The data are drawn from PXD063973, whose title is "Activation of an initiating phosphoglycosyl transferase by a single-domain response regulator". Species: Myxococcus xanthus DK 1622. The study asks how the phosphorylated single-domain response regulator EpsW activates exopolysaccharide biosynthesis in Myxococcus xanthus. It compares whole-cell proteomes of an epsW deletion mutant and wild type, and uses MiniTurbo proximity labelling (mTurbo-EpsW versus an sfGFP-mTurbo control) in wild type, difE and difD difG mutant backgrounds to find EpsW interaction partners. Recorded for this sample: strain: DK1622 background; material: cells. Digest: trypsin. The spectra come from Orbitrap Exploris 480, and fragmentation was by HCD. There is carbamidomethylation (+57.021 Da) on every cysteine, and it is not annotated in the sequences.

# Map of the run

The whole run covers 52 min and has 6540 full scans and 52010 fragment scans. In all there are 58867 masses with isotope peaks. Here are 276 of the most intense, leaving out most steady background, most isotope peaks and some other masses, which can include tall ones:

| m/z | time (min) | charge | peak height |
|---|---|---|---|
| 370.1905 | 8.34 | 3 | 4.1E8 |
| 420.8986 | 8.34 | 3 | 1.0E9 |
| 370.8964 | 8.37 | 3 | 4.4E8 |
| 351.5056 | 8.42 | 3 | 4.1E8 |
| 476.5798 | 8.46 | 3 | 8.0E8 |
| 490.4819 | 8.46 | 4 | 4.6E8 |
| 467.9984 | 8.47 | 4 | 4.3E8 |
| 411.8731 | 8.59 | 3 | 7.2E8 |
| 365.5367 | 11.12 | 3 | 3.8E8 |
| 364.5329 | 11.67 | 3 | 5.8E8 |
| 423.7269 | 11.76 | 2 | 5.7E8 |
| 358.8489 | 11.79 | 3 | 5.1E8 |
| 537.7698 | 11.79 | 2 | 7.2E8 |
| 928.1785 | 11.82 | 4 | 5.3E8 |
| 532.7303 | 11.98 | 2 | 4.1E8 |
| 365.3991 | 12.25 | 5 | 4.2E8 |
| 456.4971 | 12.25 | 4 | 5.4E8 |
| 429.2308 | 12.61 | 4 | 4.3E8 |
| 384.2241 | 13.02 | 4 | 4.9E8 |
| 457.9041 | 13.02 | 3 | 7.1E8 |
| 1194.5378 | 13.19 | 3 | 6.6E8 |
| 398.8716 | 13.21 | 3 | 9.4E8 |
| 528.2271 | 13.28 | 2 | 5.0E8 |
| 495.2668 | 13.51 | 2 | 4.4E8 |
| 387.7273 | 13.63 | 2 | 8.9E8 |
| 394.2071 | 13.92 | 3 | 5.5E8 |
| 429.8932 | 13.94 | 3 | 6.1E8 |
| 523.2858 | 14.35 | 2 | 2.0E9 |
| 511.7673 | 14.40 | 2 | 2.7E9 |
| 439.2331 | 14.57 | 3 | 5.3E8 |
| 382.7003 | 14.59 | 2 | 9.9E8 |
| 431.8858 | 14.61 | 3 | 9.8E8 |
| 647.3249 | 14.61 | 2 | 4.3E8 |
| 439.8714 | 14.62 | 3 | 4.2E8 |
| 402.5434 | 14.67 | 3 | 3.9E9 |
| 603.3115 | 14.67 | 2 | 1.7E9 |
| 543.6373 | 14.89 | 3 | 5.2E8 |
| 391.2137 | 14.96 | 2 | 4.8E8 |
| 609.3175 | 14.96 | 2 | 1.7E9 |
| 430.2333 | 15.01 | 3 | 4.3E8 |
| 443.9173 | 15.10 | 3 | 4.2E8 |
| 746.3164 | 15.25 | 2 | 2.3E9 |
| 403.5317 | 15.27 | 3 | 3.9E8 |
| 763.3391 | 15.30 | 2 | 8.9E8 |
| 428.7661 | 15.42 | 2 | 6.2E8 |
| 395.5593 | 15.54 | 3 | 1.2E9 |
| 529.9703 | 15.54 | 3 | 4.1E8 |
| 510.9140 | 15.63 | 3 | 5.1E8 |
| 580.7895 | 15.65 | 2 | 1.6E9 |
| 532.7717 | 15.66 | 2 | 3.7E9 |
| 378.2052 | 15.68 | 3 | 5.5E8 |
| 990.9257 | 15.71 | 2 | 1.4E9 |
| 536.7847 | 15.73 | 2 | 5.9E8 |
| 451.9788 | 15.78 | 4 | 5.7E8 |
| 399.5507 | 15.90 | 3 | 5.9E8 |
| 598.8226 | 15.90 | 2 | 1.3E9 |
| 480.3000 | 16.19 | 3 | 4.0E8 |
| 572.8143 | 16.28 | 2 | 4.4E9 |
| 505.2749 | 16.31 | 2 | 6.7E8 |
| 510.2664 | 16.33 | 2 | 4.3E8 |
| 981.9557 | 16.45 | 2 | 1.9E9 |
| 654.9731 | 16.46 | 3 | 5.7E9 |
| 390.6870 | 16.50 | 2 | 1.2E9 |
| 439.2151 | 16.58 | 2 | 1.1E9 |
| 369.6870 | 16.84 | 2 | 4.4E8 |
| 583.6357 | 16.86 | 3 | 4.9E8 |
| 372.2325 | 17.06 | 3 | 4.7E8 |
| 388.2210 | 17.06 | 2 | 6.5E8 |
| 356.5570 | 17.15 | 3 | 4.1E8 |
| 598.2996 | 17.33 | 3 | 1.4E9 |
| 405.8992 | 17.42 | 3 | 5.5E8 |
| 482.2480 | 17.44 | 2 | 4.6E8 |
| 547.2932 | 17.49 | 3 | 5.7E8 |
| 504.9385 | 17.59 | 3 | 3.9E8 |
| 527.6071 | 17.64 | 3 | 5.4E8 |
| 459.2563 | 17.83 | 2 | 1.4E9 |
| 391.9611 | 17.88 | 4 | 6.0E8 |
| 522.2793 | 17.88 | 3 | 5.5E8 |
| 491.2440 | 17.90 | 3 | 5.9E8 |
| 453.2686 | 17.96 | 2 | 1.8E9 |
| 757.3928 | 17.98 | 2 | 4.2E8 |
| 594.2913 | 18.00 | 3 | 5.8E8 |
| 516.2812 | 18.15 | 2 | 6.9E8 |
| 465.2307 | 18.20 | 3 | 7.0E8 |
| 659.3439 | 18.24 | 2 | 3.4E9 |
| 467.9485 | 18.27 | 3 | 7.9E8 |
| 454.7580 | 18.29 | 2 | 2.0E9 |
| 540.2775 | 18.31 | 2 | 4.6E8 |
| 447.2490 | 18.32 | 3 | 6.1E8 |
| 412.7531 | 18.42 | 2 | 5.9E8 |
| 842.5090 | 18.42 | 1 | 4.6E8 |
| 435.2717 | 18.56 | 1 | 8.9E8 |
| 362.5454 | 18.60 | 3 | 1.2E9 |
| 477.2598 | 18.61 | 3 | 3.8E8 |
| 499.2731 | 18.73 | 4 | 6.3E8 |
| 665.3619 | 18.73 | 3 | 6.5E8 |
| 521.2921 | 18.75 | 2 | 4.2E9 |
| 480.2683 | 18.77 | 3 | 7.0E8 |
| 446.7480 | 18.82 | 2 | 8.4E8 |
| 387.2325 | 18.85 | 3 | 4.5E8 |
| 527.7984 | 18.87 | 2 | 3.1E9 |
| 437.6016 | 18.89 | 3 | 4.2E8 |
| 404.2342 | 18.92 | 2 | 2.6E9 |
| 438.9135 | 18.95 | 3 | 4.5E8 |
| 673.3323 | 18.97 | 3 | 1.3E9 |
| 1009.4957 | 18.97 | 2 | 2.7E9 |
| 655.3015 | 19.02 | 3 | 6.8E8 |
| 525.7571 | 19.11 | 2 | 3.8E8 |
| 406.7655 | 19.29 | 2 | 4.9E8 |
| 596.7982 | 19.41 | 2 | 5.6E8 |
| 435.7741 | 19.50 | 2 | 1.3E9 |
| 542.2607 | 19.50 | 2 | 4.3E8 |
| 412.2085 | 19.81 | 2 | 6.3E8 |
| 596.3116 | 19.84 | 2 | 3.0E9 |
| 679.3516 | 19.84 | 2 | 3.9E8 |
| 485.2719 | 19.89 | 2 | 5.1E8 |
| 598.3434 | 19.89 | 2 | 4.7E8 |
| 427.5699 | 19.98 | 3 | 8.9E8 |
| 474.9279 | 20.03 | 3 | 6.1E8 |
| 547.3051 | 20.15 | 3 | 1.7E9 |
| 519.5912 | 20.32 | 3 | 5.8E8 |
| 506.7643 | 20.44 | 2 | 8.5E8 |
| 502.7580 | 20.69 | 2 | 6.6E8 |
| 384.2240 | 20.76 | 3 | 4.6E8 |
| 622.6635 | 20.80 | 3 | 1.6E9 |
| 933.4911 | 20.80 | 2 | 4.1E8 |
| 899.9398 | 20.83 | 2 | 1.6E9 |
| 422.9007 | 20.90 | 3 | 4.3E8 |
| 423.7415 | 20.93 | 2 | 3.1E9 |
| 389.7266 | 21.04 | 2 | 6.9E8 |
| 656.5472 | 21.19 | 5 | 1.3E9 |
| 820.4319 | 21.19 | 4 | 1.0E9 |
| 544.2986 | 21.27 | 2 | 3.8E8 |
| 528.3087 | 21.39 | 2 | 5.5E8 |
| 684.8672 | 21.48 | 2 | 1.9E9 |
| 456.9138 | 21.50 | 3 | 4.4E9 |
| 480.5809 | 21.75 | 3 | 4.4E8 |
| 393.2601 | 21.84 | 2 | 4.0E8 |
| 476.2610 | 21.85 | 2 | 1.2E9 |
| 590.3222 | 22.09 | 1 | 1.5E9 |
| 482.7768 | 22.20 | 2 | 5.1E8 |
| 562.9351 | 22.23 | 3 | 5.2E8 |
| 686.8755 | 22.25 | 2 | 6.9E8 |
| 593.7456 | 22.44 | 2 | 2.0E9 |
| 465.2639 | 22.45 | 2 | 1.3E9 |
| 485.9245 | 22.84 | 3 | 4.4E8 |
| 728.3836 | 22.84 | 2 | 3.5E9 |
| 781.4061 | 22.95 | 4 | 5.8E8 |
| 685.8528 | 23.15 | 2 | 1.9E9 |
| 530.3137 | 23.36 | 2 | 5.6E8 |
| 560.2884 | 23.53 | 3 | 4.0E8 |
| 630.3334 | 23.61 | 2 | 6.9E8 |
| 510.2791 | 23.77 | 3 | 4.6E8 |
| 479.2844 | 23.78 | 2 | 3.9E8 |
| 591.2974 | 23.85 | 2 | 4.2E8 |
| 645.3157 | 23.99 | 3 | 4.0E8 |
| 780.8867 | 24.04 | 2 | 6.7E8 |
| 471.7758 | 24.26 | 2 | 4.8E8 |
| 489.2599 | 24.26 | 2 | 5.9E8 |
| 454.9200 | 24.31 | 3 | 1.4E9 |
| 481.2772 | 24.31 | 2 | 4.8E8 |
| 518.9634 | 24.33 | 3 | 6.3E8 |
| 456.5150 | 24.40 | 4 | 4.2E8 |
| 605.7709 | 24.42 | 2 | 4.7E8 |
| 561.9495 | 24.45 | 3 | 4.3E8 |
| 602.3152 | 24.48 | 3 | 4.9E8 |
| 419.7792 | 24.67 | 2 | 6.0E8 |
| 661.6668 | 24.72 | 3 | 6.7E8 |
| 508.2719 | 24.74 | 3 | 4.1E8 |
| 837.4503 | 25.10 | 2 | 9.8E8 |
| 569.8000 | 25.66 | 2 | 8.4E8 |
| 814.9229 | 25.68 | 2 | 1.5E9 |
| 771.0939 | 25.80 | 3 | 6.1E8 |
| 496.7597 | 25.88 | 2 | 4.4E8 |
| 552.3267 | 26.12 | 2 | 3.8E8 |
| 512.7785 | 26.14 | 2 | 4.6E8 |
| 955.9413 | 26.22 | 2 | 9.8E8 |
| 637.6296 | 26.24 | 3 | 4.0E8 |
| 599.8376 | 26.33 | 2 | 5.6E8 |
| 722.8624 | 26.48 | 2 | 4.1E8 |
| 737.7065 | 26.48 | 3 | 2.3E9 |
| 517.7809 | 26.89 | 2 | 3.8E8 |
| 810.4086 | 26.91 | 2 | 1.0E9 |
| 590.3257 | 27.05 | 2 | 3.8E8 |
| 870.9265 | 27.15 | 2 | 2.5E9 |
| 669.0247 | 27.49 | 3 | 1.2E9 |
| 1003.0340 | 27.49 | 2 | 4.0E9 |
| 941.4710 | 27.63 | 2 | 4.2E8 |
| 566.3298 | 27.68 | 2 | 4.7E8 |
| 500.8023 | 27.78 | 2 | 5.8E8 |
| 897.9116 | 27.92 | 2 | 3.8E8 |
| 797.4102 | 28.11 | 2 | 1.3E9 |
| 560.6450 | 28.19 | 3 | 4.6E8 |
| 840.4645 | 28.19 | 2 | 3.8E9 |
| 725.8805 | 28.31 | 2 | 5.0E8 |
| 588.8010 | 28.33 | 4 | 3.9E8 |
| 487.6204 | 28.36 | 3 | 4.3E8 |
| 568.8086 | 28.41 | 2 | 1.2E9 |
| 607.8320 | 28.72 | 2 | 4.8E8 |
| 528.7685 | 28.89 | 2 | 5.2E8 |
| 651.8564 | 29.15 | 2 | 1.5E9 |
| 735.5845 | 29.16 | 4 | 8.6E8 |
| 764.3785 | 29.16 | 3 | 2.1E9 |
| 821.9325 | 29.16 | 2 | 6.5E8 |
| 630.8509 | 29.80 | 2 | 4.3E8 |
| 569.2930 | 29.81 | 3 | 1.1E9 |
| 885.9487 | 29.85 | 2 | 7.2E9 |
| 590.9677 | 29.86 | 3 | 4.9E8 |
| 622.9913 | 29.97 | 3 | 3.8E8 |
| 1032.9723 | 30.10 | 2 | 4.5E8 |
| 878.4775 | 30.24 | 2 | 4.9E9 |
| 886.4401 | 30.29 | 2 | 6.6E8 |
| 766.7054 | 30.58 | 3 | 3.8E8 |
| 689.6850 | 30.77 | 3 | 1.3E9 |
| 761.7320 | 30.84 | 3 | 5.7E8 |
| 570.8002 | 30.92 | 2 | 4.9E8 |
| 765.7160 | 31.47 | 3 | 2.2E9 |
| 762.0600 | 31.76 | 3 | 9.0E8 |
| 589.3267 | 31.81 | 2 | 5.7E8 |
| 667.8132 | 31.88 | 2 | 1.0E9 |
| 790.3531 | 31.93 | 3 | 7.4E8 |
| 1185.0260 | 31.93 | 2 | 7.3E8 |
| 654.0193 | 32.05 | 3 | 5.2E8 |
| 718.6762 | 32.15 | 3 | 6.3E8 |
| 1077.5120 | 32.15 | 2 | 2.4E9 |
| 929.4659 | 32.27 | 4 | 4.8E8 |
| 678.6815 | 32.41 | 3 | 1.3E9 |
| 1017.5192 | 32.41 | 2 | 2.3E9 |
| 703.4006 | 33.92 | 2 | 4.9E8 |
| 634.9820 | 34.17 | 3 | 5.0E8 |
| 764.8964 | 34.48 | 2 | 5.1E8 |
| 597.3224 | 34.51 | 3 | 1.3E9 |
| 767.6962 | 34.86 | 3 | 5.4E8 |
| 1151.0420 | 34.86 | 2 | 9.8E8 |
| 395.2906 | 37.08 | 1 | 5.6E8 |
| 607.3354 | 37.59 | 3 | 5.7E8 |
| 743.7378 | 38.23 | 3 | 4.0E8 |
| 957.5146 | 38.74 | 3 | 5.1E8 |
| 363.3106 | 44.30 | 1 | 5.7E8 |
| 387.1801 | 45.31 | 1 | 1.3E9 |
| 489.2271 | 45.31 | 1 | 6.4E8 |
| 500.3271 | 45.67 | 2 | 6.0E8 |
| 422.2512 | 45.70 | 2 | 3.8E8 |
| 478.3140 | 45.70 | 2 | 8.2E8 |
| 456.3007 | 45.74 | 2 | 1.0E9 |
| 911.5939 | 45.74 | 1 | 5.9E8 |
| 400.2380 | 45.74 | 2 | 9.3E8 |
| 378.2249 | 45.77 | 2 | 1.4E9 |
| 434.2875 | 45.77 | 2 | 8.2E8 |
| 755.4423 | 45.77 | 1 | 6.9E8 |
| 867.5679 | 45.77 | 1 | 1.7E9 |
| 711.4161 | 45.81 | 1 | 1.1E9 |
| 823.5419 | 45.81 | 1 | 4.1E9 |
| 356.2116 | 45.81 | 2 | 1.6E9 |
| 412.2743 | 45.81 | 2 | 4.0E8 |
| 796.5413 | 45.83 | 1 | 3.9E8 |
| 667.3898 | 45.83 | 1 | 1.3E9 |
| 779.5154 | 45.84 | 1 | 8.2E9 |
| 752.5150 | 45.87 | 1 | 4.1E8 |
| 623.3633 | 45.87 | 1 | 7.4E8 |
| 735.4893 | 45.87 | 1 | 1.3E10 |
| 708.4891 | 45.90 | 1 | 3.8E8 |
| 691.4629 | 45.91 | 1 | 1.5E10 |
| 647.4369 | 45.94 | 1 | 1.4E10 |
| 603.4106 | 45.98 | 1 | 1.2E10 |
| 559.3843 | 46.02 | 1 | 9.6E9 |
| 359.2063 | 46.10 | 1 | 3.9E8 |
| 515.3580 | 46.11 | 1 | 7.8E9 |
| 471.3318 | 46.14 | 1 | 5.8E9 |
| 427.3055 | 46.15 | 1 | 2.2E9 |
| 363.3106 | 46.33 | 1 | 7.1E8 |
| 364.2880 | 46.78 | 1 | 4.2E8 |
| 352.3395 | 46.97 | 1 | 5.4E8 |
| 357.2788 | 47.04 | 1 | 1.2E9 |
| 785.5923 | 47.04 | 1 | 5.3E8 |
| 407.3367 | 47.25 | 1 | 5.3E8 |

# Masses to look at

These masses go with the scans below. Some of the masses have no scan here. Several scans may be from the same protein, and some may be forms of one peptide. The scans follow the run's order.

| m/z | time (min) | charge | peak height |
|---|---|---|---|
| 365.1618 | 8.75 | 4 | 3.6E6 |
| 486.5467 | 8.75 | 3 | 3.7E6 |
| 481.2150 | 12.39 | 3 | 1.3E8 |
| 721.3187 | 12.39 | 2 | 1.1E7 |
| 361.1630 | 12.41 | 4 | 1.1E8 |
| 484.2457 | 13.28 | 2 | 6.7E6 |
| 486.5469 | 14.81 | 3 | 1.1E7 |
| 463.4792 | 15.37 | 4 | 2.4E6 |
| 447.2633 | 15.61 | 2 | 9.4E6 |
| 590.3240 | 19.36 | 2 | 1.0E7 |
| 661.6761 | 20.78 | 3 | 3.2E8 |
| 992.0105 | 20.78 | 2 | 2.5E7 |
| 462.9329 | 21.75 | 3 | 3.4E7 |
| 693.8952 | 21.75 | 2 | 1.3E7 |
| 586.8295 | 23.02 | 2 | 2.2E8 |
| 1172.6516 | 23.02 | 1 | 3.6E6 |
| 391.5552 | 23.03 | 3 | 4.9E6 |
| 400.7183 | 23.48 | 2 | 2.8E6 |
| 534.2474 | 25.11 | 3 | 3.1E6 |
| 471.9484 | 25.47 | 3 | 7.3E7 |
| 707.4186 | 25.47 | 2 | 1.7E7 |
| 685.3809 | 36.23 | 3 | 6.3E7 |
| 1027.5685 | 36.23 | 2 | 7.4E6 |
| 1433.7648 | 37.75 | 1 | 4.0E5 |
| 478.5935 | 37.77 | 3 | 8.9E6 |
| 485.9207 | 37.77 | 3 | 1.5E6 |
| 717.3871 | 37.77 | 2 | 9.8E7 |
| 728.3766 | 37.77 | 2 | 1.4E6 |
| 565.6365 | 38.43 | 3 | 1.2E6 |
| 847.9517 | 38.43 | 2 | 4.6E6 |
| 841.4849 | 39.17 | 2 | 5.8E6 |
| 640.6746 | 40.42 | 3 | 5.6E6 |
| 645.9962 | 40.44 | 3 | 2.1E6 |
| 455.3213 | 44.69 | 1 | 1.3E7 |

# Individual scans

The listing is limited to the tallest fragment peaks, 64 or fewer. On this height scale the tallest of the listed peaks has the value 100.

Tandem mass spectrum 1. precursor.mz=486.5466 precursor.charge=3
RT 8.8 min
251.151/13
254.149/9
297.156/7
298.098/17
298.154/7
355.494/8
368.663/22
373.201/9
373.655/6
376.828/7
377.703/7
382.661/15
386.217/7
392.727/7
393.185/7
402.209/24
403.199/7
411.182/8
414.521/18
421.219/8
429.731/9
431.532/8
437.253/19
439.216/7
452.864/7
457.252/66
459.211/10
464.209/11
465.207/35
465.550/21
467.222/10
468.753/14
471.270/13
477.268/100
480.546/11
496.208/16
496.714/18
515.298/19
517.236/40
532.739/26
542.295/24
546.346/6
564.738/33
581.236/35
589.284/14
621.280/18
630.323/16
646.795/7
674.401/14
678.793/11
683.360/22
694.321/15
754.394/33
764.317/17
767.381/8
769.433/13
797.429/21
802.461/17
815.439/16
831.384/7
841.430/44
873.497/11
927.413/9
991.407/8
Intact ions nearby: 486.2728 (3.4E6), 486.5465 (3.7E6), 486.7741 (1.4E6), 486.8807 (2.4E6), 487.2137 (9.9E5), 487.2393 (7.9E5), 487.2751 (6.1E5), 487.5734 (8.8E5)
Best hit: TDLHCHLDGSM(ox)R, secure, 99%
Assignments:
517.24: y5-CH4SO
581.24: y5
564.74: y9^2
532.74: y9-CH4SO^2
402.21: y4-CH4SO
496.71: b8^2
621.28: y10^2
414.52: y10^3
764.32: b6
630.32: y6-CH4SO
496.21: y8^2
382.66: b6^2
694.32: y6
589.28: y10-CH4SO^2
678.79: y11^2
480.55: p-H2O^3
464.21: y8-CH4SO^2
467.22: b4
927.41: y8-CH4SO
991.41: y8
411.18: internal LHC
767.38: y7-CH4SO
646.80: y11-CH4SO^2
376.83: y9^3
831.38: y7
452.86: y11^3
373.66: b6-H2O^2

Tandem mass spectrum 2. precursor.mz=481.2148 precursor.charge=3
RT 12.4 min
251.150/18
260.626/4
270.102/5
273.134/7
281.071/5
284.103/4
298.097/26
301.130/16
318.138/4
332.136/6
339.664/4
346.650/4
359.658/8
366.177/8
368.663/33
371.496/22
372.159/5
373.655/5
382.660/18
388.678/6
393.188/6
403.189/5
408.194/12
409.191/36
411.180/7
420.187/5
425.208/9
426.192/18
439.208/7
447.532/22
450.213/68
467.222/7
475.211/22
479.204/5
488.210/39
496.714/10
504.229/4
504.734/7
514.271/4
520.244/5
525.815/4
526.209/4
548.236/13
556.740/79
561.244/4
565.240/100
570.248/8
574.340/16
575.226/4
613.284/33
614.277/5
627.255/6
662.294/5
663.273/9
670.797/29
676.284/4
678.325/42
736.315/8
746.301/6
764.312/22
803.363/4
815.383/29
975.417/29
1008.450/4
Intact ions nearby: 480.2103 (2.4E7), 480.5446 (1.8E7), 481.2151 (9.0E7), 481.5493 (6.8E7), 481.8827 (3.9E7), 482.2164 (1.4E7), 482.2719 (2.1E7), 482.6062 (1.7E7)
Compared with scan 1, the neutral mass is about 16.00 Da lighter. Shared peaks include that scan's b4, b6, b6^2 and b8^2. Shifted by that mass, divided by the ion's charge: that scan's y5 to 565.24, y6 to 678.33, y7 to 815.38, y8 to 975.42, y8^2 to 488.21.
Best hit: TDLHCHLDGSMR, secure, 99%
Assignments:
565.24: y5
556.74: y9^2
450.21: y4
678.33: y6
488.21: y8^2
409.19: y10^3
613.28: y10^2
670.80: y11^2
975.42: y8
815.38: y7
298.10: internal HC
371.50: y9^3
475.21: p-H2O^3
447.53: y11^3
764.31: b6
382.66: b6^2
251.15: internal LH
548.24: internal LHCH
408.19: y7^2
496.71: b8^2
736.32: a6
366.18: internal DLH
411.18: internal LHC
439.21: b7^2
467.22: b4
627.26: b5
746.30: b6-H2O
393.19: y3
479.20: y8-H2O^2
373.66: b6-H2O^2
270.10: internal HC-CO
339.66: y6^2
526.21: internal DLHC

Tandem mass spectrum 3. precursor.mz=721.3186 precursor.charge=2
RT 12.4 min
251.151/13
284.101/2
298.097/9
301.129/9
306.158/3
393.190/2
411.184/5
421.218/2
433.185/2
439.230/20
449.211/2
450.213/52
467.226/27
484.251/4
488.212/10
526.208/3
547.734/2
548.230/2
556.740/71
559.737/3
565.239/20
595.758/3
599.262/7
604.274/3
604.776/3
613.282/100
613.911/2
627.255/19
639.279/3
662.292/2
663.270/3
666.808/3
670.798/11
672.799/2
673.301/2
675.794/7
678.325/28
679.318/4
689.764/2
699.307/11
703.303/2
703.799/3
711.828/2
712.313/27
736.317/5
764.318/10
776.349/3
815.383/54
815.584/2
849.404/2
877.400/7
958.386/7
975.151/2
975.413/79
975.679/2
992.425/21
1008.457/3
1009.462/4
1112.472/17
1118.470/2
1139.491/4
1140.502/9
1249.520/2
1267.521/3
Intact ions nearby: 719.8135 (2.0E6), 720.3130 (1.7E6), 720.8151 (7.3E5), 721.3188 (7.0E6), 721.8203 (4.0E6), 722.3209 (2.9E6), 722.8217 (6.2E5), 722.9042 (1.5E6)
Same neutral mass as scan 2, in a different charge state and at about the same time. Recurring here: that scan's y5, y6, y7, y8, y8^2, y9^2, y10^2 and y11^2.
Best hit: TDLHCHLDGSMR, secure, 99%
Assignments:
613.28: y10^2
975.41: y8
556.74: y9^2
815.38: y7
450.21: y4
678.33: y6
712.31: p-H2O^2
467.23: b4
992.43: b8
565.24: y5
439.23: a4
627.26: b5
1112.47: y9
251.15: internal LH
670.80: y11^2
764.32: b6
488.21: y8^2
298.10: internal HC
877.40: b7
958.39: y8-NH3
599.26: a5
736.32: a6
306.16: y2
604.78: y10-H2O^2 iso1
559.74: b10-H2O^2
604.27: y10-H2O^2
1267.52: b11
526.21: internal DLHC
1118.47: b10-H2O
1249.52: b11-H2O
393.19: y3
849.40: a7
548.23: y9-NH3^2
433.19: y4-NH3
449.21: b4-H2O
547.73: y9-H2O^2

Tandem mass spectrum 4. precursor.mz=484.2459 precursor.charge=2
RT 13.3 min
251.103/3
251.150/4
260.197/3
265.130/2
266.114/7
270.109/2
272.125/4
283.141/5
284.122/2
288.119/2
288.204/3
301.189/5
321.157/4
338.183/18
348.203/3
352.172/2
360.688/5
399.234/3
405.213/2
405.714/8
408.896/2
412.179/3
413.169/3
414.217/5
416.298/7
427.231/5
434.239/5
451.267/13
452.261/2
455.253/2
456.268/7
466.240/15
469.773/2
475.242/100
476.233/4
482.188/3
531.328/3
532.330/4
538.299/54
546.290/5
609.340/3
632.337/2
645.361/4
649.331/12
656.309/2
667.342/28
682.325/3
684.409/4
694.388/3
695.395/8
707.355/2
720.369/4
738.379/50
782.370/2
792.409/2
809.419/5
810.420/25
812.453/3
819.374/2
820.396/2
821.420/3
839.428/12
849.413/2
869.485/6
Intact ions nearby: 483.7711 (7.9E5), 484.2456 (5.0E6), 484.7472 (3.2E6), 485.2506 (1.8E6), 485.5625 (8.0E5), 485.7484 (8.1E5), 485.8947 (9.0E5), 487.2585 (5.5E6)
Best hit: QTAESLYR, secure, 99%
Assignments:
475.24: p-H2O^2
538.30: y4
738.38: y6
667.34: y5
338.18: y2
451.27: y3
649.33: y5-H2O
839.43: y7
283.14: b3-H2O
360.69: y6-H2O^2
434.24: y3-NH3
321.16: y2-NH3
720.37: y6-H2O
413.17: b4-NH3
412.18: b4-H2O
821.42: y7-H2O
284.12: b3-NH3
270.11: internal AES-H2O
288.12: internal AES

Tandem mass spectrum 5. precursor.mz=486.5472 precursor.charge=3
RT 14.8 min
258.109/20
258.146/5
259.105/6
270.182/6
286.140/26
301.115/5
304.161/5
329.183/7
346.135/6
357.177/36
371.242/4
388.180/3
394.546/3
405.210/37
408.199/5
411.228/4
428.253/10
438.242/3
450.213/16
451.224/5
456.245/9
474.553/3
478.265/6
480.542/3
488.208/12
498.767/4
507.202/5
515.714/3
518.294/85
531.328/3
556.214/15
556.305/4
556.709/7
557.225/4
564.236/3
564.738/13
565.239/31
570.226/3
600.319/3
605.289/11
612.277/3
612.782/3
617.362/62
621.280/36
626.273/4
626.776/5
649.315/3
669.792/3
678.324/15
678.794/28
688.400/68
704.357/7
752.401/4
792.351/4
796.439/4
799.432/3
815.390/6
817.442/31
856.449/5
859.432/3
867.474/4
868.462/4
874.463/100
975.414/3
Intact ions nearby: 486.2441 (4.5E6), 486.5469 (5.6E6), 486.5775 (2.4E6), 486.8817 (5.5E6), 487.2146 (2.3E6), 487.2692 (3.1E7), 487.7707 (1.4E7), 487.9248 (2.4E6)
The same precursor as scan 1, but 6 min later. A modification may sit on another residue here, which would move the fragments between the two sites. Shared peaks include scan 1's y9^2, y10^2 and y11^2.
Best hit: TDLH(ox)CHLDGSMR, probable, 90%
Assignments:
621.28: y10^2
565.24: y5
678.79: y11^2
286.14: internal LDG
450.21: y4
678.32: y6
564.74: y9^2
488.21: y8^2
815.39: y7
408.20: y7^2
612.78: y10-H2O^2 iso1
669.79: y11-H2O^2
612.28: y10-H2O^2
975.41: y8
564.24: internal LH(ox)CH
480.54: p-H2O^3

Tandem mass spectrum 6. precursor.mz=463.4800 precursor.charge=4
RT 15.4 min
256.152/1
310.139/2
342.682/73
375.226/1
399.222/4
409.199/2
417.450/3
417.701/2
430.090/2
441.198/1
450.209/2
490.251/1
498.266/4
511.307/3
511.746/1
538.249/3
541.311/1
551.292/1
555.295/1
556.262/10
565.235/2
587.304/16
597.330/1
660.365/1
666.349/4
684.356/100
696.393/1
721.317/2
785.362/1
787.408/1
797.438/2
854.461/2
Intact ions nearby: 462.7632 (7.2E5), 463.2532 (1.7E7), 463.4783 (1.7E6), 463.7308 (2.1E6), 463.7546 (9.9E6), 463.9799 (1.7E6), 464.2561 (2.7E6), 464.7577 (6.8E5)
Best hit: ALPKTDLHCHLDGSMR, probable, 90%
Assignments:
556.26: y14^3
417.45: y14^4
417.70: y14^4 iso1
721.32: y12^2
565.24: y5
450.21: y4
785.36: y13^2
Another precursor seems to contribute: AGLPPDVEK/2 at m/z 463.25, with y4 490.25, y5 587.30, y6 684.36, y7 797.44, y8 854.46

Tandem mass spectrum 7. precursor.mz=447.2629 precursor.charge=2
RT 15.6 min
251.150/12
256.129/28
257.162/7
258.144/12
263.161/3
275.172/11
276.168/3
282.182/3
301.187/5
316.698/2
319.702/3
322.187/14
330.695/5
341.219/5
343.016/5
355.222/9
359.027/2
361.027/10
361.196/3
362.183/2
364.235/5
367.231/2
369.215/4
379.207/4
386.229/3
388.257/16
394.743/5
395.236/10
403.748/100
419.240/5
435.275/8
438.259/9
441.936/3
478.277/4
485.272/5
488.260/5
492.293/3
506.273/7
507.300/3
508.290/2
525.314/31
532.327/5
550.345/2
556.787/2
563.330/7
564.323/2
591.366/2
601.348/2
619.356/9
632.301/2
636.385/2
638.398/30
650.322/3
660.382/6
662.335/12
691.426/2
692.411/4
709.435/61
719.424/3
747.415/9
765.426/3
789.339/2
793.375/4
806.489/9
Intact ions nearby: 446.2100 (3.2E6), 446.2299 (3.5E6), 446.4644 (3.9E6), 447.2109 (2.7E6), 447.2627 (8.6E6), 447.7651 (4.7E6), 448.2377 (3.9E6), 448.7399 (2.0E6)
Best hit: SPALHLQK, secure, 99%
Assignments:
403.75: y7^2
709.44: y6
525.31: y4
638.40: y5
256.13: b3
388.26: y3
322.19: internal ALH
258.14: y2-NH3
251.15: internal LH
275.17: y2
395.24: y7-NH3^2
355.22: y6^2
747.42: b7
438.26: p-H2O^2
619.36: b6
806.49: y7
257.16: y2-H2O
506.27: b5
660.38: internal PALHLQ
532.33: internal PALHL
419.24: internal PALH
488.26: b5-H2O
364.24: internal LHL
341.22: a4
692.41: y6-NH3
369.22: b4
379.21: internal HLQ
478.28: a5
263.16: y4^2
319.70: y5^2
492.29: internal LHLQ
282.18: internal PAL
719.42: a7
591.37: a6
601.35: b6-H2O
508.29: y4-NH3

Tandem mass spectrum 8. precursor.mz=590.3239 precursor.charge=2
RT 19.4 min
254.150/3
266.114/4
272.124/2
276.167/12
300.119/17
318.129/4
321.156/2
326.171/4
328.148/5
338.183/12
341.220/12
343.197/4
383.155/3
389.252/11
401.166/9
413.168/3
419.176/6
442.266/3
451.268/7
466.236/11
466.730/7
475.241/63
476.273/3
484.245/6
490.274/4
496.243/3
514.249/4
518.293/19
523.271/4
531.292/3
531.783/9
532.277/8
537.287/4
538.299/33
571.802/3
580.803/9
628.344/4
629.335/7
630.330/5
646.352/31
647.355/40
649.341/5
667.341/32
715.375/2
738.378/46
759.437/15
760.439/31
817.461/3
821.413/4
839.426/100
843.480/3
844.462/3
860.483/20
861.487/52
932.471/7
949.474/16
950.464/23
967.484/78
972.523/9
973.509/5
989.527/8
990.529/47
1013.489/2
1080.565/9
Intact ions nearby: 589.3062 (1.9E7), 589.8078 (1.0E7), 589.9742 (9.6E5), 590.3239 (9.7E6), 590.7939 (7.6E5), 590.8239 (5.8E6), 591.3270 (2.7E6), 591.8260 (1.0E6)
Compared with scan 4, the neutral mass is about 212.16 Da heavier. Recurring here: that scan's y2, y3, y4, y5, y6 and y7.
Best hit: VLQTAESLYR, secure, 99%
Assignments:
839.43: y7
967.48: y8
475.24: y8-H2O^2
738.38: y6
538.30: y4
667.34: y5
950.46: y8-NH3
949.47: y8-H2O
338.18: y2
341.22: b3
531.78: y9-H2O^2
1080.57: y9
532.28: y9-NH3^2
451.27: y3
484.25: y8^2
343.20: internal LQT
821.41: y7-H2O
442.27: b4
321.16: y2-NH3

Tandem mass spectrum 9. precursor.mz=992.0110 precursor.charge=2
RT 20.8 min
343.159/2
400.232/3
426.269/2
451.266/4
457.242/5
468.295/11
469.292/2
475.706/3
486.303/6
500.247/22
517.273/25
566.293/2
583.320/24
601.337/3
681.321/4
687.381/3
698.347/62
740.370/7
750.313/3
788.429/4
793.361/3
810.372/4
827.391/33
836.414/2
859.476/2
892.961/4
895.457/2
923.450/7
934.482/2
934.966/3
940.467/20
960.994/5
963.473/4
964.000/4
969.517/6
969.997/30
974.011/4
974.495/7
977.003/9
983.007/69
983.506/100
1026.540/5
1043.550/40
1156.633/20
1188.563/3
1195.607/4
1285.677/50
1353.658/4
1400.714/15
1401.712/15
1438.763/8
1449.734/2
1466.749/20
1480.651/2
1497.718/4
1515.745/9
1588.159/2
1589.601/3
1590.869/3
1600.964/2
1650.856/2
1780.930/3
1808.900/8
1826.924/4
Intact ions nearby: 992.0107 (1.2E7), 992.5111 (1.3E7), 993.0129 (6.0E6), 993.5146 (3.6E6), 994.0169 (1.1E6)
Best hit: PTIRDDEIPSATGIPSSAR, secure, 99%
Assignments:
983.51: p-NH3^2
983.01: p-H2O^2
698.35: b6
1285.68: y13
1043.55: y11
827.39: b7
517.27: y5
583.32: b5
500.25: y5-NH3
1156.63: y12
940.47: b8
1466.75: b14
1401.71: y14 iso1
1400.71: y14
468.30: b4
1515.75: y15
1808.90: b18
1438.76: a14
923.45: b8-NH3
1497.72: y15-H2O
1353.66: b13
681.32: b6-NH3
810.37: b7-NH3
788.43: y8
892.96: y17^2
451.27: b4-NH3
1195.61: b11
687.38: y7
934.97: y18-NH3^2
343.16: internal PSSA
1449.73: b14-NH3
836.41: y16^2
934.48: y18-H2O^2
566.29: b5-NH3
859.48: y9
1650.86: b16

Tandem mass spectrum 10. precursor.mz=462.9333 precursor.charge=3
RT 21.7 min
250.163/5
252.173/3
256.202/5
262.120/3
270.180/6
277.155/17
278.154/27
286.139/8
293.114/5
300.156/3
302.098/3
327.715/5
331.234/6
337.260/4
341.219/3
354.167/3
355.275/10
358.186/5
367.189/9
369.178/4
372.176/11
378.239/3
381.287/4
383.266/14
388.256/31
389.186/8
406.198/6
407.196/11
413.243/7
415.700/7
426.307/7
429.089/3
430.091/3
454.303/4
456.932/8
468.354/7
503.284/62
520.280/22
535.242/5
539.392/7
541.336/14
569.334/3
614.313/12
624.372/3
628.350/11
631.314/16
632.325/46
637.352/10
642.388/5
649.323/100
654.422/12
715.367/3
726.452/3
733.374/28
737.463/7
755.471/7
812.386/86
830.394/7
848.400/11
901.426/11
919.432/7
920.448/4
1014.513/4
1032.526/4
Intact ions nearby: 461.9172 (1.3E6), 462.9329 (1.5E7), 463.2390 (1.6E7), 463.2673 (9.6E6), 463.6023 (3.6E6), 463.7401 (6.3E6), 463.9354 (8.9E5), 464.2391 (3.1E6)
Best hit: IKLLADTEDGLAK, secure, 99%
Assignments:
503.28: y5
632.33: y6
388.26: y4
733.37: y7
654.42: b6
614.31: y6-H2O
848.40: y8
628.35: y12-H2O^2
901.43: y9-H2O
637.35: y12^2
355.28: b3
367.19: y7^2
286.14: internal DGL
456.93: p-H2O^3
919.43: y9
737.46: b7-H2O
426.31: internal KLLA
415.70: y8-H2O^2
755.47: b7
830.39: y8-H2O
539.39: b5
413.24: internal LLAD
468.35: b4
331.23: y3
327.72: b6^2
358.19: y7-H2O^2
1014.51: y10-H2O
1032.53: y10
337.26: b3-H2O
300.16: internal LAD
302.10: internal EDG
715.37: y7-H2O
378.24: b7^2
Another precursor seems to contribute: LYELEMK/2 at m/z 463.24, with b2 277.16, y2 278.15, b3 406.20, y3 407.20, y4 520.28, y5 649.32, y6 812.39

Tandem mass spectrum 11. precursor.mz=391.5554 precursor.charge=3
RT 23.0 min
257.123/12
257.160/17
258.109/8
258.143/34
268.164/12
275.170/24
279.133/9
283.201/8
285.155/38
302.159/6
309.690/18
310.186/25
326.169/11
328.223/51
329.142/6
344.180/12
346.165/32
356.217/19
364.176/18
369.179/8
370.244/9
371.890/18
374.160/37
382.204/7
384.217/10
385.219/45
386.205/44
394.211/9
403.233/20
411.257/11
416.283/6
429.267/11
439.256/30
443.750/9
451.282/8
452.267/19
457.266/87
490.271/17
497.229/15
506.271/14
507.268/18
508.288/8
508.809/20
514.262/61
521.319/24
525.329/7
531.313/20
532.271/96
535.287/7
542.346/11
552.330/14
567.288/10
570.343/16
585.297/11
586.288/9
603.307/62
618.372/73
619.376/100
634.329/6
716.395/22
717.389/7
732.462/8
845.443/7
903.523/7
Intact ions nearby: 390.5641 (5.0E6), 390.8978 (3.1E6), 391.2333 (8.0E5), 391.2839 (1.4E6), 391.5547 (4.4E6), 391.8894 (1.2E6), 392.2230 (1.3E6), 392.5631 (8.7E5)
Best hit: TILELAEQQK, secure, 99%
Assignments:
532.27: y4
457.27: b4
603.31: y5
514.26: y4-H2O
328.22: b3
385.22: y3-H2O
386.21: y3-NH3
258.14: y2-NH3
439.26: b4-H2O
275.17: y2
716.40: y6
403.23: y3
356.22: internal ILE
257.16: y2-H2O
570.34: b5
552.33: b5-H2O
257.12: internal QQ
585.30: y5-H2O
429.27: a4
586.29: y5-NH3
258.11: internal EQ
845.44: y7
302.16: y5^2

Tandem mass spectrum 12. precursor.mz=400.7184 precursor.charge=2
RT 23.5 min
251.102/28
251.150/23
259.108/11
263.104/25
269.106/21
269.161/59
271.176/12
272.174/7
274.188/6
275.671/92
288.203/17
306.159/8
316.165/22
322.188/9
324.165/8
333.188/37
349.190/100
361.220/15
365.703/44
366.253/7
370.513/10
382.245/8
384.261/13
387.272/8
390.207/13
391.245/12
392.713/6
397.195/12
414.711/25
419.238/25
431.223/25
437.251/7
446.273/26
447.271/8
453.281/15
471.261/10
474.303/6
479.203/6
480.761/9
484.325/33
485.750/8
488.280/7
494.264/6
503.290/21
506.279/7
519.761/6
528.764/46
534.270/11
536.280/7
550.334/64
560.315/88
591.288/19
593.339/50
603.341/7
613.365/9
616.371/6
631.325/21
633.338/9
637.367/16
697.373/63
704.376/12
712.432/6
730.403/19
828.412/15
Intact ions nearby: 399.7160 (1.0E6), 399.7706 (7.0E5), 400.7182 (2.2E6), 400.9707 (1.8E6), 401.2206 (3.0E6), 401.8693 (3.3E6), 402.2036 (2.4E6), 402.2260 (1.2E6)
Best hit: YSPALHL, secure, 98%
Assignments:
275.67: y5^2
550.33: y5
269.16: y2
251.10: b2
419.24: internal PALH
251.15: y2-H2O
637.37: y6
453.28: y4
322.19: internal ALH
382.25: y3

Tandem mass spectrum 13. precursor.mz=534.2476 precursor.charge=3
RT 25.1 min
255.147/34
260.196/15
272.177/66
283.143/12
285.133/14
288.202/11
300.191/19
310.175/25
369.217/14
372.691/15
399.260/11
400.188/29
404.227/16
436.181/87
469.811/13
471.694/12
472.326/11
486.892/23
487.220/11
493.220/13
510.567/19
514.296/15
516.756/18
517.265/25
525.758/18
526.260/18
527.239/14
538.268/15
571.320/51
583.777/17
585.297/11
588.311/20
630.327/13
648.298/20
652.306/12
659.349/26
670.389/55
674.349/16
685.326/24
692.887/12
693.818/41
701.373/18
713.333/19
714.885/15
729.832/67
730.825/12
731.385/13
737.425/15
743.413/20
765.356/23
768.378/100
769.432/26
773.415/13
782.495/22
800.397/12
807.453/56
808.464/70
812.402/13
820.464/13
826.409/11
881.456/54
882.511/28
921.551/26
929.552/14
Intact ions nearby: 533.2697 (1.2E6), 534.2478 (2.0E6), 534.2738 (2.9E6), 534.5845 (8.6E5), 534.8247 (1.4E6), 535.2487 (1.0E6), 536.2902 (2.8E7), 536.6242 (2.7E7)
Best hit: AAYELAVDAAAENVR plus a calcium ion in place of two protons (+37.947 Da), site not determined, uncertain, 40% or another sequence or form, uncertain, 60%
Assignments:
729.83: y13^2
659.35: y6
517.27: y4
486.89: y13^3
765.36: y14^2
648.30: y12^2
588.31: y5
510.57: y14^3
583.78: y11^2
527.24: y10^2

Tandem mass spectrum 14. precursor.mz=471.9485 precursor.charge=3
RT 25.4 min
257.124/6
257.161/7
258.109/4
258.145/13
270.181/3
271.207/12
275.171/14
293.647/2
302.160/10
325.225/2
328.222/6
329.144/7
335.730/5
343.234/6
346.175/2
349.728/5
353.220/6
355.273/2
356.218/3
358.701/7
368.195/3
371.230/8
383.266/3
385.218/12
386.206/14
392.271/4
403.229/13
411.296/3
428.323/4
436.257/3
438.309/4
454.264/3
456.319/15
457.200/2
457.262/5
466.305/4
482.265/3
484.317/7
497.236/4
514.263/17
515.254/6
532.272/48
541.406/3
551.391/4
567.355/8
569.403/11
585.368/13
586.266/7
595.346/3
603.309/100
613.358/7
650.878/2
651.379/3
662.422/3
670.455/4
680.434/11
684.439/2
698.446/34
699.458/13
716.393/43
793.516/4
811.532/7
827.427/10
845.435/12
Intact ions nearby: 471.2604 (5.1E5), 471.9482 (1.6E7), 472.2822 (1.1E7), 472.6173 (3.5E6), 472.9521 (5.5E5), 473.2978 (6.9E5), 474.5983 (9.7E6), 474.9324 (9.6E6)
Relative to scan 11, this peptide measures about 241.18 Da heavier. The peaks in common include scan 11's y2, y3, y4, y5, y5^2, y6 and y7. Shifted by that mass: that scan's b3 to 569.40 (b5 here), b4 to 698.45 (b6 here), b5 to 811.53 (b7 here).
Best hit: LKTILELAEQQK, secure, 99%
Assignments:
603.31: y5
532.27: y4
716.39: y6
698.45: b6
514.26: y4-H2O
456.32: b4
386.21: y3-NH3
275.17: y2
403.23: y3
258.15: y2-NH3
845.44: y7
385.22: y3-H2O
680.43: b6-H2O
569.40: b5
302.16: y5^2
827.43: y7-H2O
811.53: b7
358.70: y6^2
329.14: internal AEQ
257.16: y2-H2O
257.12: internal QQ
343.23: b3
328.22: internal TIL
349.73: b6^2
438.31: b4-H2O
551.39: b5-H2O
428.32: a4
670.46: a6
258.11: internal EQ
793.52: b7-H2O
356.22: internal ILE
651.38: y11^2 iso1
541.41: a5
325.23: b3-H2O
293.65: y5-NH3^2
650.88: y11^2

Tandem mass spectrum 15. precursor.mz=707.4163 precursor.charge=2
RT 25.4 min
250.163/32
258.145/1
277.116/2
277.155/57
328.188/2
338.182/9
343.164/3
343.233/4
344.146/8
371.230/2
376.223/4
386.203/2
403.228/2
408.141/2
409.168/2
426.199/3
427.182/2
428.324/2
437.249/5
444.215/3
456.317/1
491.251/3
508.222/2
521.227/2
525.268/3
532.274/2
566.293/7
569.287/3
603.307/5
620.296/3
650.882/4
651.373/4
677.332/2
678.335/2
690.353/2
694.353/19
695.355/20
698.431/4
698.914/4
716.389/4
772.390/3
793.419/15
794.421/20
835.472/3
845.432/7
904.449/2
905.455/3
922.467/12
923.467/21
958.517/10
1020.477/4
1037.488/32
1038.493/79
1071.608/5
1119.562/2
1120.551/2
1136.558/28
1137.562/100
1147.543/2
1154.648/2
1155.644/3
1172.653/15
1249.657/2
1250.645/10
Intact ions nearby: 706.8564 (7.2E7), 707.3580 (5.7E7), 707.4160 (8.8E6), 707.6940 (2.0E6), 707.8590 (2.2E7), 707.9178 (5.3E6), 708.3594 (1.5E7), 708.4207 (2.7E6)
The same neutral mass as scan 14, in a different charge state and at about the same time. The peaks in common include scan 14's b4, b6, y3, y4, y5, y6, y7 and y11^2.
Best hit: LKTILELAEQQK, probable, 90%
Assignments:
1172.65: y10
958.52: y8
845.43: y7
1071.61: y9
603.31: y5
698.43: b6
716.39: y6
343.23: b3
650.88: y11^2
698.91: p-NH3^2
1155.64: y10-H2O iso1
1154.65: y10-H2O
403.23: y3
532.27: y4
386.20: y3-NH3
428.32: a4
258.15: y2-NH3
456.32: b4
Another precursor seems to contribute: YLVDEVQEVYR/2 at m/z 706.85, with b2 277.16, y2 338.18, b3 376.22, y3 437.25, b4 491.25, y4 566.29, y5 694.35, y6 793.42, y8 1037.49, y9 1136.56

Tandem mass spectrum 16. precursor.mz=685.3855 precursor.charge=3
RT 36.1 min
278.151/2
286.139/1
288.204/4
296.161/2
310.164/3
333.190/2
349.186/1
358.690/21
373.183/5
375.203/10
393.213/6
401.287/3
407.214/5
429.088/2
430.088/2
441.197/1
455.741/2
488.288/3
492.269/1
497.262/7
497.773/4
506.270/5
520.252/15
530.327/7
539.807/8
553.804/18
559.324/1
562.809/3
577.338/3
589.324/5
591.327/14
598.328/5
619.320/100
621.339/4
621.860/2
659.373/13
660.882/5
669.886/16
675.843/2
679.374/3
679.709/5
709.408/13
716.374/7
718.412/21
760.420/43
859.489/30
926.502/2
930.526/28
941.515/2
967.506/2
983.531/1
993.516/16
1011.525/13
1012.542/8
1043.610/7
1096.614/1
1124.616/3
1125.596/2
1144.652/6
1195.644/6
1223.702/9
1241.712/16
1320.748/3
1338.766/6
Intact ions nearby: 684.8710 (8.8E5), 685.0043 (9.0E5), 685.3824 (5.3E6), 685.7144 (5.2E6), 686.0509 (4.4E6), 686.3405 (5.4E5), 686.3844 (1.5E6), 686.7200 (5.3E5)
Best hit: RTDFVPPPTLAVTEELLR, probable, 90%
Assignments:
619.32: b5
760.42: y6
859.49: y7
930.53: y8
358.69: b6^2
718.41: y13^2
553.80: b10-H2O^2
1241.71: y11
669.89: y12^2
993.52: b9-H2O
520.25: b4
591.33: a5
659.37: y5
709.41: y13-H2O^2
1011.53: b9
1223.70: y11-H2O
1043.61: y9
497.26: b9-H2O^2
716.37: b6
530.33: y4
1338.77: y12
393.21: internal PPPT
1144.65: y10
1195.64: b11
407.21: b7^2
373.18: b3
589.32: b11-H2O^2
598.33: b11^2
679.71: p-NH3^3
660.88: y12-H2O^2
506.27: b9^2
288.20: y2
310.16: b5^2
577.34: internal PPPTLA
679.37: p-H2O^3
1320.75: y12-H2O
401.29: y3
562.81: b10^2
1124.62: b10
278.15: internal PPT-H2O
296.16: internal PPT
455.74: b8^2
1096.61: a10
983.53: a9

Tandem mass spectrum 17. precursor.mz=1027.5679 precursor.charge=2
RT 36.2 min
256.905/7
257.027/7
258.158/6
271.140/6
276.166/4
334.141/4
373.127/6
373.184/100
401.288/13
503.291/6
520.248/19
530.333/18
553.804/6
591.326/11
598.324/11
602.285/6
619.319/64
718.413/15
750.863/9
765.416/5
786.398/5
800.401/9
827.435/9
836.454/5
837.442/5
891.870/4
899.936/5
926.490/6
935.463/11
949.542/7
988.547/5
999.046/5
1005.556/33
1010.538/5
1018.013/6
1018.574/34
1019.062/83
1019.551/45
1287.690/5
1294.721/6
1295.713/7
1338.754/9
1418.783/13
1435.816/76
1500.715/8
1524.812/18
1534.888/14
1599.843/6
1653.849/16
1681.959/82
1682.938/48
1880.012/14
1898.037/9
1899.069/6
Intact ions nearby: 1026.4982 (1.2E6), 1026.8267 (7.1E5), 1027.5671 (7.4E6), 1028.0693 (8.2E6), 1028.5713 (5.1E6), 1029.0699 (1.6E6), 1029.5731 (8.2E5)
Same neutral mass as scan 16, at another charge and at about the same time. The peaks in common include scan 16's b3, b4, b5, b11^2, y3, y4, y12 and y13^2.
Best hit: RTDFVPPPTLAVTEELLR, secure, 99%
Assignments:
373.18: b3
1019.06: p-NH3^2
1681.96: y15
1435.82: y13
619.32: b5
1018.57: p-H2O^2
520.25: b4
530.33: y4
1524.81: b14
1653.85: b15
718.41: y13^2
1880.01: b17
1534.89: y14
401.29: y3
1418.78: y13-NH3
591.33: a5
598.32: b11^2
1898.04: y17
827.44: b15^2
1338.75: y12
553.80: b10-H2O^2
258.16: b2
602.29: b5-NH3
1294.72: b12

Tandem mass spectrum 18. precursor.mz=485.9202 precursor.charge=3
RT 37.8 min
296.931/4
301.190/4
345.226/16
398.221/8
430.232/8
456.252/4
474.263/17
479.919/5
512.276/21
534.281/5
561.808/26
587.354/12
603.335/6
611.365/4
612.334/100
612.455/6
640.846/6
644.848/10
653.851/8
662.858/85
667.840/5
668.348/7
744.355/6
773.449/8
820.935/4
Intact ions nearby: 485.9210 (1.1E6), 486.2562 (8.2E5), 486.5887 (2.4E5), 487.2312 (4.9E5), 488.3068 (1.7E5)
Best hit: MTTVIDSVLEGLR plus a sodium ion in place of a proton (+21.982 Da), site not determined, probable, 90%
Assignments:
612.33: y11^2
662.86: y12^2
561.81: y10^2
512.28: y9^2
474.26: y4
345.23: y3
587.35: y5
653.85: y12-H2O^2
773.45: y7
603.34: y11-H2O^2
479.92: p-H2O^3
456.25: y4-H2O

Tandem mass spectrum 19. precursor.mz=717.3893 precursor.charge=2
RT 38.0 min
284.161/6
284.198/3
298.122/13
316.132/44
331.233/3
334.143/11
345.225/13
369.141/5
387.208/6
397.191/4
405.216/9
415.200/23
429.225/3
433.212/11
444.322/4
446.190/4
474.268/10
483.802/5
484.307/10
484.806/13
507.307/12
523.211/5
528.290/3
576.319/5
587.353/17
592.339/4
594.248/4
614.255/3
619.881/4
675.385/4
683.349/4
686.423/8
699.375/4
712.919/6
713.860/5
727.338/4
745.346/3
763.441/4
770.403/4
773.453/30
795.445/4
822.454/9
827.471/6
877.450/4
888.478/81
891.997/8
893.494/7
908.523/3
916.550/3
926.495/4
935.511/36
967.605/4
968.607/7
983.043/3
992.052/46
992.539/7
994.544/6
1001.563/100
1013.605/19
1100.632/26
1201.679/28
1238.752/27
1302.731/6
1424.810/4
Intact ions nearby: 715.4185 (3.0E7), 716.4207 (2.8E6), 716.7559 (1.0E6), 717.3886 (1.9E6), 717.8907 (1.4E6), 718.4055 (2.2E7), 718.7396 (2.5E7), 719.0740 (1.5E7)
Against scan 18, the neutral mass is about 21.97 Da lighter. Shared peaks include that scan's y3, y4, y5 and y7.
Best hit: MTTVIDSVLEGLR, secure, 99%
Assignments:
1001.56: y9
888.48: y8
316.13: b3-H2O
773.45: y7
1201.68: y11
1100.63: y10
415.20: b4-H2O
587.35: y5
345.23: y3
334.14: b3
433.21: b4
474.27: y4
405.22: a4
686.42: y6
1302.73: y12
592.34: y11-H2O^2
528.29: b5-H2O

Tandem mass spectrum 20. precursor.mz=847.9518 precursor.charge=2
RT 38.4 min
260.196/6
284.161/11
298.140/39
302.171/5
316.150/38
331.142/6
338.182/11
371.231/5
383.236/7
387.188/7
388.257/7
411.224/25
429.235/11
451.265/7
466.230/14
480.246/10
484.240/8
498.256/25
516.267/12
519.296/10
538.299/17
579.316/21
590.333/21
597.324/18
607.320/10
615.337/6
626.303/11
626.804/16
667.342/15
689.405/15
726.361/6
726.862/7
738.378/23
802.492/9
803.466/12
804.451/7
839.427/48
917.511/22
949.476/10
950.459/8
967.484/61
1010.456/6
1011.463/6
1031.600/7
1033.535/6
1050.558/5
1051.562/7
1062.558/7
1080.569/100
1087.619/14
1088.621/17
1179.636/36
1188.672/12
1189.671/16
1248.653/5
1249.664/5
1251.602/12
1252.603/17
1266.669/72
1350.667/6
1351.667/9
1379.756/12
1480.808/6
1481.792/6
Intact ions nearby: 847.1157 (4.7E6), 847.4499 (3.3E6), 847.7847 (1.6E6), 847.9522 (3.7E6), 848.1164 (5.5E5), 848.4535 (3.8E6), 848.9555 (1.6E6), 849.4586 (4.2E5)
Relative to scan 8, this peptide measures about 515.26 Da heavier. Recurring here: scan 8's y3, y4, y5, y6, y7, y8, y8^2 and y9.
Best hit: DVTLSVLQTAESLYR, secure, 99%
Assignments:
1080.57: y9
1266.67: y11
967.48: y8
839.43: y7
298.14: b3-H2O
316.15: b3
1179.64: y10
498.26: b5-H2O
411.22: b4-H2O
738.38: y6
597.32: b6-H2O
538.30: y4
667.34: y5
516.27: b5
1379.76: y12
338.18: y2
284.16: internal TLS-H2O
429.24: b4
949.48: y8-H2O
484.24: y8^2
950.46: y8-NH3
1062.56: y9-H2O
451.27: y3
1480.81: y13
615.34: b6
1249.66: y11-H2O iso1
302.17: internal TLS
1248.65: y11-H2O

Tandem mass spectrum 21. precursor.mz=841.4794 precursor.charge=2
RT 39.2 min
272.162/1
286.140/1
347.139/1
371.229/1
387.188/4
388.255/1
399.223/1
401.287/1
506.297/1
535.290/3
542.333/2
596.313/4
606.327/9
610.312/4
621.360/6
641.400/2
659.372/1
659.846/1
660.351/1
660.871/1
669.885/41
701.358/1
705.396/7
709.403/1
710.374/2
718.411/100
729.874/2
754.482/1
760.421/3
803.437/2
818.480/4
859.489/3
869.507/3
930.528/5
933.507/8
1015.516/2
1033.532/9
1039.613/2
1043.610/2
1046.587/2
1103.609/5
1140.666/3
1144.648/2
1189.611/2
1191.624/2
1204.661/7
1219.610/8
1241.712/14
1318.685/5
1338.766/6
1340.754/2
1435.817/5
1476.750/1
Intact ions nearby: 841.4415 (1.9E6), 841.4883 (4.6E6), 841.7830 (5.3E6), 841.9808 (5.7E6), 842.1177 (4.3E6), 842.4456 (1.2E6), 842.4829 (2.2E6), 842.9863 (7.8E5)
Against scan 17, the neutral mass is about 372.18 Da lighter. Shared peaks include scan 17's y3, y12, y13 and y13^2.
Best hit: FVPPPTLAVTEELLR, secure, 99%
Assignments:
718.41: y13^2
669.89: y12^2
1241.71: y11
1338.77: y12
621.36: y11^2
930.53: y8
1435.82: y13
859.49: y7
760.42: y6
1043.61: y9
1144.65: y10
709.40: y13-H2O^2
506.30: internal PPPTL
401.29: y3
272.16: internal AVT
659.37: y5

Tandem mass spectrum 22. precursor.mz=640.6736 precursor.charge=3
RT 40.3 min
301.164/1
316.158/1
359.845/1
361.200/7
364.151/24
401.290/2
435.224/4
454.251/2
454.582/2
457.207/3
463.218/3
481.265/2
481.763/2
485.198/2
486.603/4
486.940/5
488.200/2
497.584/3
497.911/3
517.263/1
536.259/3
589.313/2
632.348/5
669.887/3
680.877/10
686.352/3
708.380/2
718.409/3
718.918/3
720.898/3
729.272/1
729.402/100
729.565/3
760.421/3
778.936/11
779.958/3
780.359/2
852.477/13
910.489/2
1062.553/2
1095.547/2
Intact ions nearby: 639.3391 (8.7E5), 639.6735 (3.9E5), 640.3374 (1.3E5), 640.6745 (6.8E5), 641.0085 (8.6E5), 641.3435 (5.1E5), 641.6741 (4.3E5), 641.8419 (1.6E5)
Best hit: TDFVPPPTLAVTEELLR plus a sodium ion in place of a proton (+21.982 Da), site not determined, uncertain, 40% or another sequence or form, uncertain, 60%
Assignments:
729.40: y13^2
364.15: b3
852.48: y15^2
778.94: y14^2
680.88: y12^2
632.35: y11^2
435.22: a4
463.22: b4
401.29: y3

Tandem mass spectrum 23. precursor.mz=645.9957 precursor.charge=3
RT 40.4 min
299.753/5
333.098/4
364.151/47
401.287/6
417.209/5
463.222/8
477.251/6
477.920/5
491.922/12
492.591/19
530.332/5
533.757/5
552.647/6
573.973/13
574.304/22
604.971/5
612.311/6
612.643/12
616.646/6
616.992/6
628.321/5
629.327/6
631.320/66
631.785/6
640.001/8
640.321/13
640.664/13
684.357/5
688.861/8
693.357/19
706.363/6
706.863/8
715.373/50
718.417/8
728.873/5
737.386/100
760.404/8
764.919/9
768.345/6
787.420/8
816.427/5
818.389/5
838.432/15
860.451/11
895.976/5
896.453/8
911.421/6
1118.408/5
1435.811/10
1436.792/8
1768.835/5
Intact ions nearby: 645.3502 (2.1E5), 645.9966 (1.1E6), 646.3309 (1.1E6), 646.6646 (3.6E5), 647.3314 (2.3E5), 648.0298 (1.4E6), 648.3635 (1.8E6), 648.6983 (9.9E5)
Best hit: TDFVPPPTLAVTEELLR, carrying a calcium ion in place of two protons (+37.947 Da) at an undetermined site, uncertain, 40% or another sequence or form, uncertain, 60%
Assignments:
737.39: y13^2
631.32: y11-H2O^2
364.15: b3
574.30: y15^3 iso1
573.97: y15^3
612.64: y16^3 iso1
860.45: y15^2
463.22: b4
640.00: p-H2O^3
688.86: y12^2
612.31: y16^3
401.29: y3
728.87: y13-NH3^2
530.33: y4

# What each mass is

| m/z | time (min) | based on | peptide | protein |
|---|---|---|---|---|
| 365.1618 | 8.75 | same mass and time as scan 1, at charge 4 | TDLHCHLDGSM(ox)R | adenosine deaminase (A0AAE6FXB9) |
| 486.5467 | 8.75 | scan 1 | TDLHCHLDGSM(ox)R | adenosine deaminase (A0AAE6FXB9) |
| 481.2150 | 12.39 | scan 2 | TDLHCHLDGSMR | adenosine deaminase (A0AAE6FXB9) |
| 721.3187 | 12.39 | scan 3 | TDLHCHLDGSMR | adenosine deaminase (A0AAE6FXB9) |
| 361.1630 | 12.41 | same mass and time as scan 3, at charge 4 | TDLHCHLDGSMR | adenosine deaminase (A0AAE6FXB9) |
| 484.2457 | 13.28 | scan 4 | QTAESLYR | adenosine deaminase (A0AAE6FXB9) |
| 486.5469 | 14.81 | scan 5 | TDLH(ox)CHLDGSMR | adenosine deaminase (A0AAE6FXB9) |
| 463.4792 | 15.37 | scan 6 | ALPKTDLHCHLDGSMR | adenosine deaminase (A0AAE6FXB9) |
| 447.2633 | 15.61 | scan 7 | SPALHLQK | adenosine deaminase (A0AAE6FXB9) |
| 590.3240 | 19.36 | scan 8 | VLQTAESLYR | adenosine deaminase (A0AAE6FXB9) |
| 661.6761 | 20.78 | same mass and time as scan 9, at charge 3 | PTIRDDEIPSATGIPSSAR | adenosine deaminase (A0AAE6FXB9) |
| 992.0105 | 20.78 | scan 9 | PTIRDDEIPSATGIPSSAR | adenosine deaminase (A0AAE6FXB9) |
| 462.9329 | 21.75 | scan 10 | IKLLADTEDGLAK | adenosine deaminase (A0AAE6FXB9) |
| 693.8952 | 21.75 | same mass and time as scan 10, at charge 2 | IKLLADTEDGLAK | adenosine deaminase (A0AAE6FXB9) |
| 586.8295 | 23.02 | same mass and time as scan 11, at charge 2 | TILELAEQQK | adenosine deaminase (A0AAE6FXB9) |
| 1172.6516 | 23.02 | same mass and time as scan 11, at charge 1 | TILELAEQQK | adenosine deaminase (A0AAE6FXB9) |
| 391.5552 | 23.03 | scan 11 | TILELAEQQK | adenosine deaminase (A0AAE6FXB9) |
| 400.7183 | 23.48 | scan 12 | YSPALHL | adenosine deaminase (A0AAE6FXB9) |
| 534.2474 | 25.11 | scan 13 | AAYELAVDAAAENVR, carrying a calcium ion in place of two protons (+37.947 Da) at an undetermined site (only a guess) | adenosine deaminase (A0AAE6FXB9), if the peptide is right |
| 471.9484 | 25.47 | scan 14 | LKTILELAEQQK | adenosine deaminase (A0AAE6FXB9) |
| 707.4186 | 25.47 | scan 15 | LKTILELAEQQK | adenosine deaminase (A0AAE6FXB9) |
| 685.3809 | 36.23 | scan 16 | RTDFVPPPTLAVTEELLR | adenosine deaminase (A0AAE6FXB9) |
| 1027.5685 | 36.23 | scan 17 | RTDFVPPPTLAVTEELLR | adenosine deaminase (A0AAE6FXB9) |
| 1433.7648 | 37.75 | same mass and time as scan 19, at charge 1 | MTTVIDSVLEGLR | adenosine deaminase (A0AAE6FXB9) |
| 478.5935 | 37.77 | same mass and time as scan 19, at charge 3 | MTTVIDSVLEGLR | adenosine deaminase (A0AAE6FXB9) |
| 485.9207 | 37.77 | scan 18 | MTTVIDSVLEGLR with a sodium ion in place of a proton (+21.982 Da) (unlocalised) | adenosine deaminase (A0AAE6FXB9) |
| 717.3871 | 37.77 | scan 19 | MTTVIDSVLEGLR | adenosine deaminase (A0AAE6FXB9) |
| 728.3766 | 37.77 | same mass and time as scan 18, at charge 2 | MTTVIDSVLEGLR plus a sodium ion in place of a proton (+21.982 Da), site not determined | adenosine deaminase (A0AAE6FXB9) |
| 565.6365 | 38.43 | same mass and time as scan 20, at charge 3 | DVTLSVLQTAESLYR | adenosine deaminase (A0AAE6FXB9) |
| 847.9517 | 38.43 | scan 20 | DVTLSVLQTAESLYR | adenosine deaminase (A0AAE6FXB9) |
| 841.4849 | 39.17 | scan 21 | FVPPPTLAVTEELLR | adenosine deaminase (A0AAE6FXB9) |
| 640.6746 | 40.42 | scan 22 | TDFVPPPTLAVTEELLR, carrying a sodium ion in place of a proton (+21.982 Da) at an undetermined site (only a guess) | adenosine deaminase (A0AAE6FXB9), if the peptide is right |
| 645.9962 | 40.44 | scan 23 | TDFVPPPTLAVTEELLR + a calcium ion in place of two protons (+37.947 Da) (site open) (only a guess) | adenosine deaminase (A0AAE6FXB9), if the peptide is right |
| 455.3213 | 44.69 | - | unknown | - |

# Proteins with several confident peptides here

- Scans 1, 2, 3, 4, 5, 6, 7, 8, 9, 10, 11, 12, 14, 15, 16, 17, 18, 19, 20 and 21: 14 peptides of adenosine deaminase (BHS09_07510, A0AAE6FXB9). These scans cover residues 2-79, 98-112, 133-141 and 145-157 of its 386 residues. Scans 13, 22 and 23 may belong here too.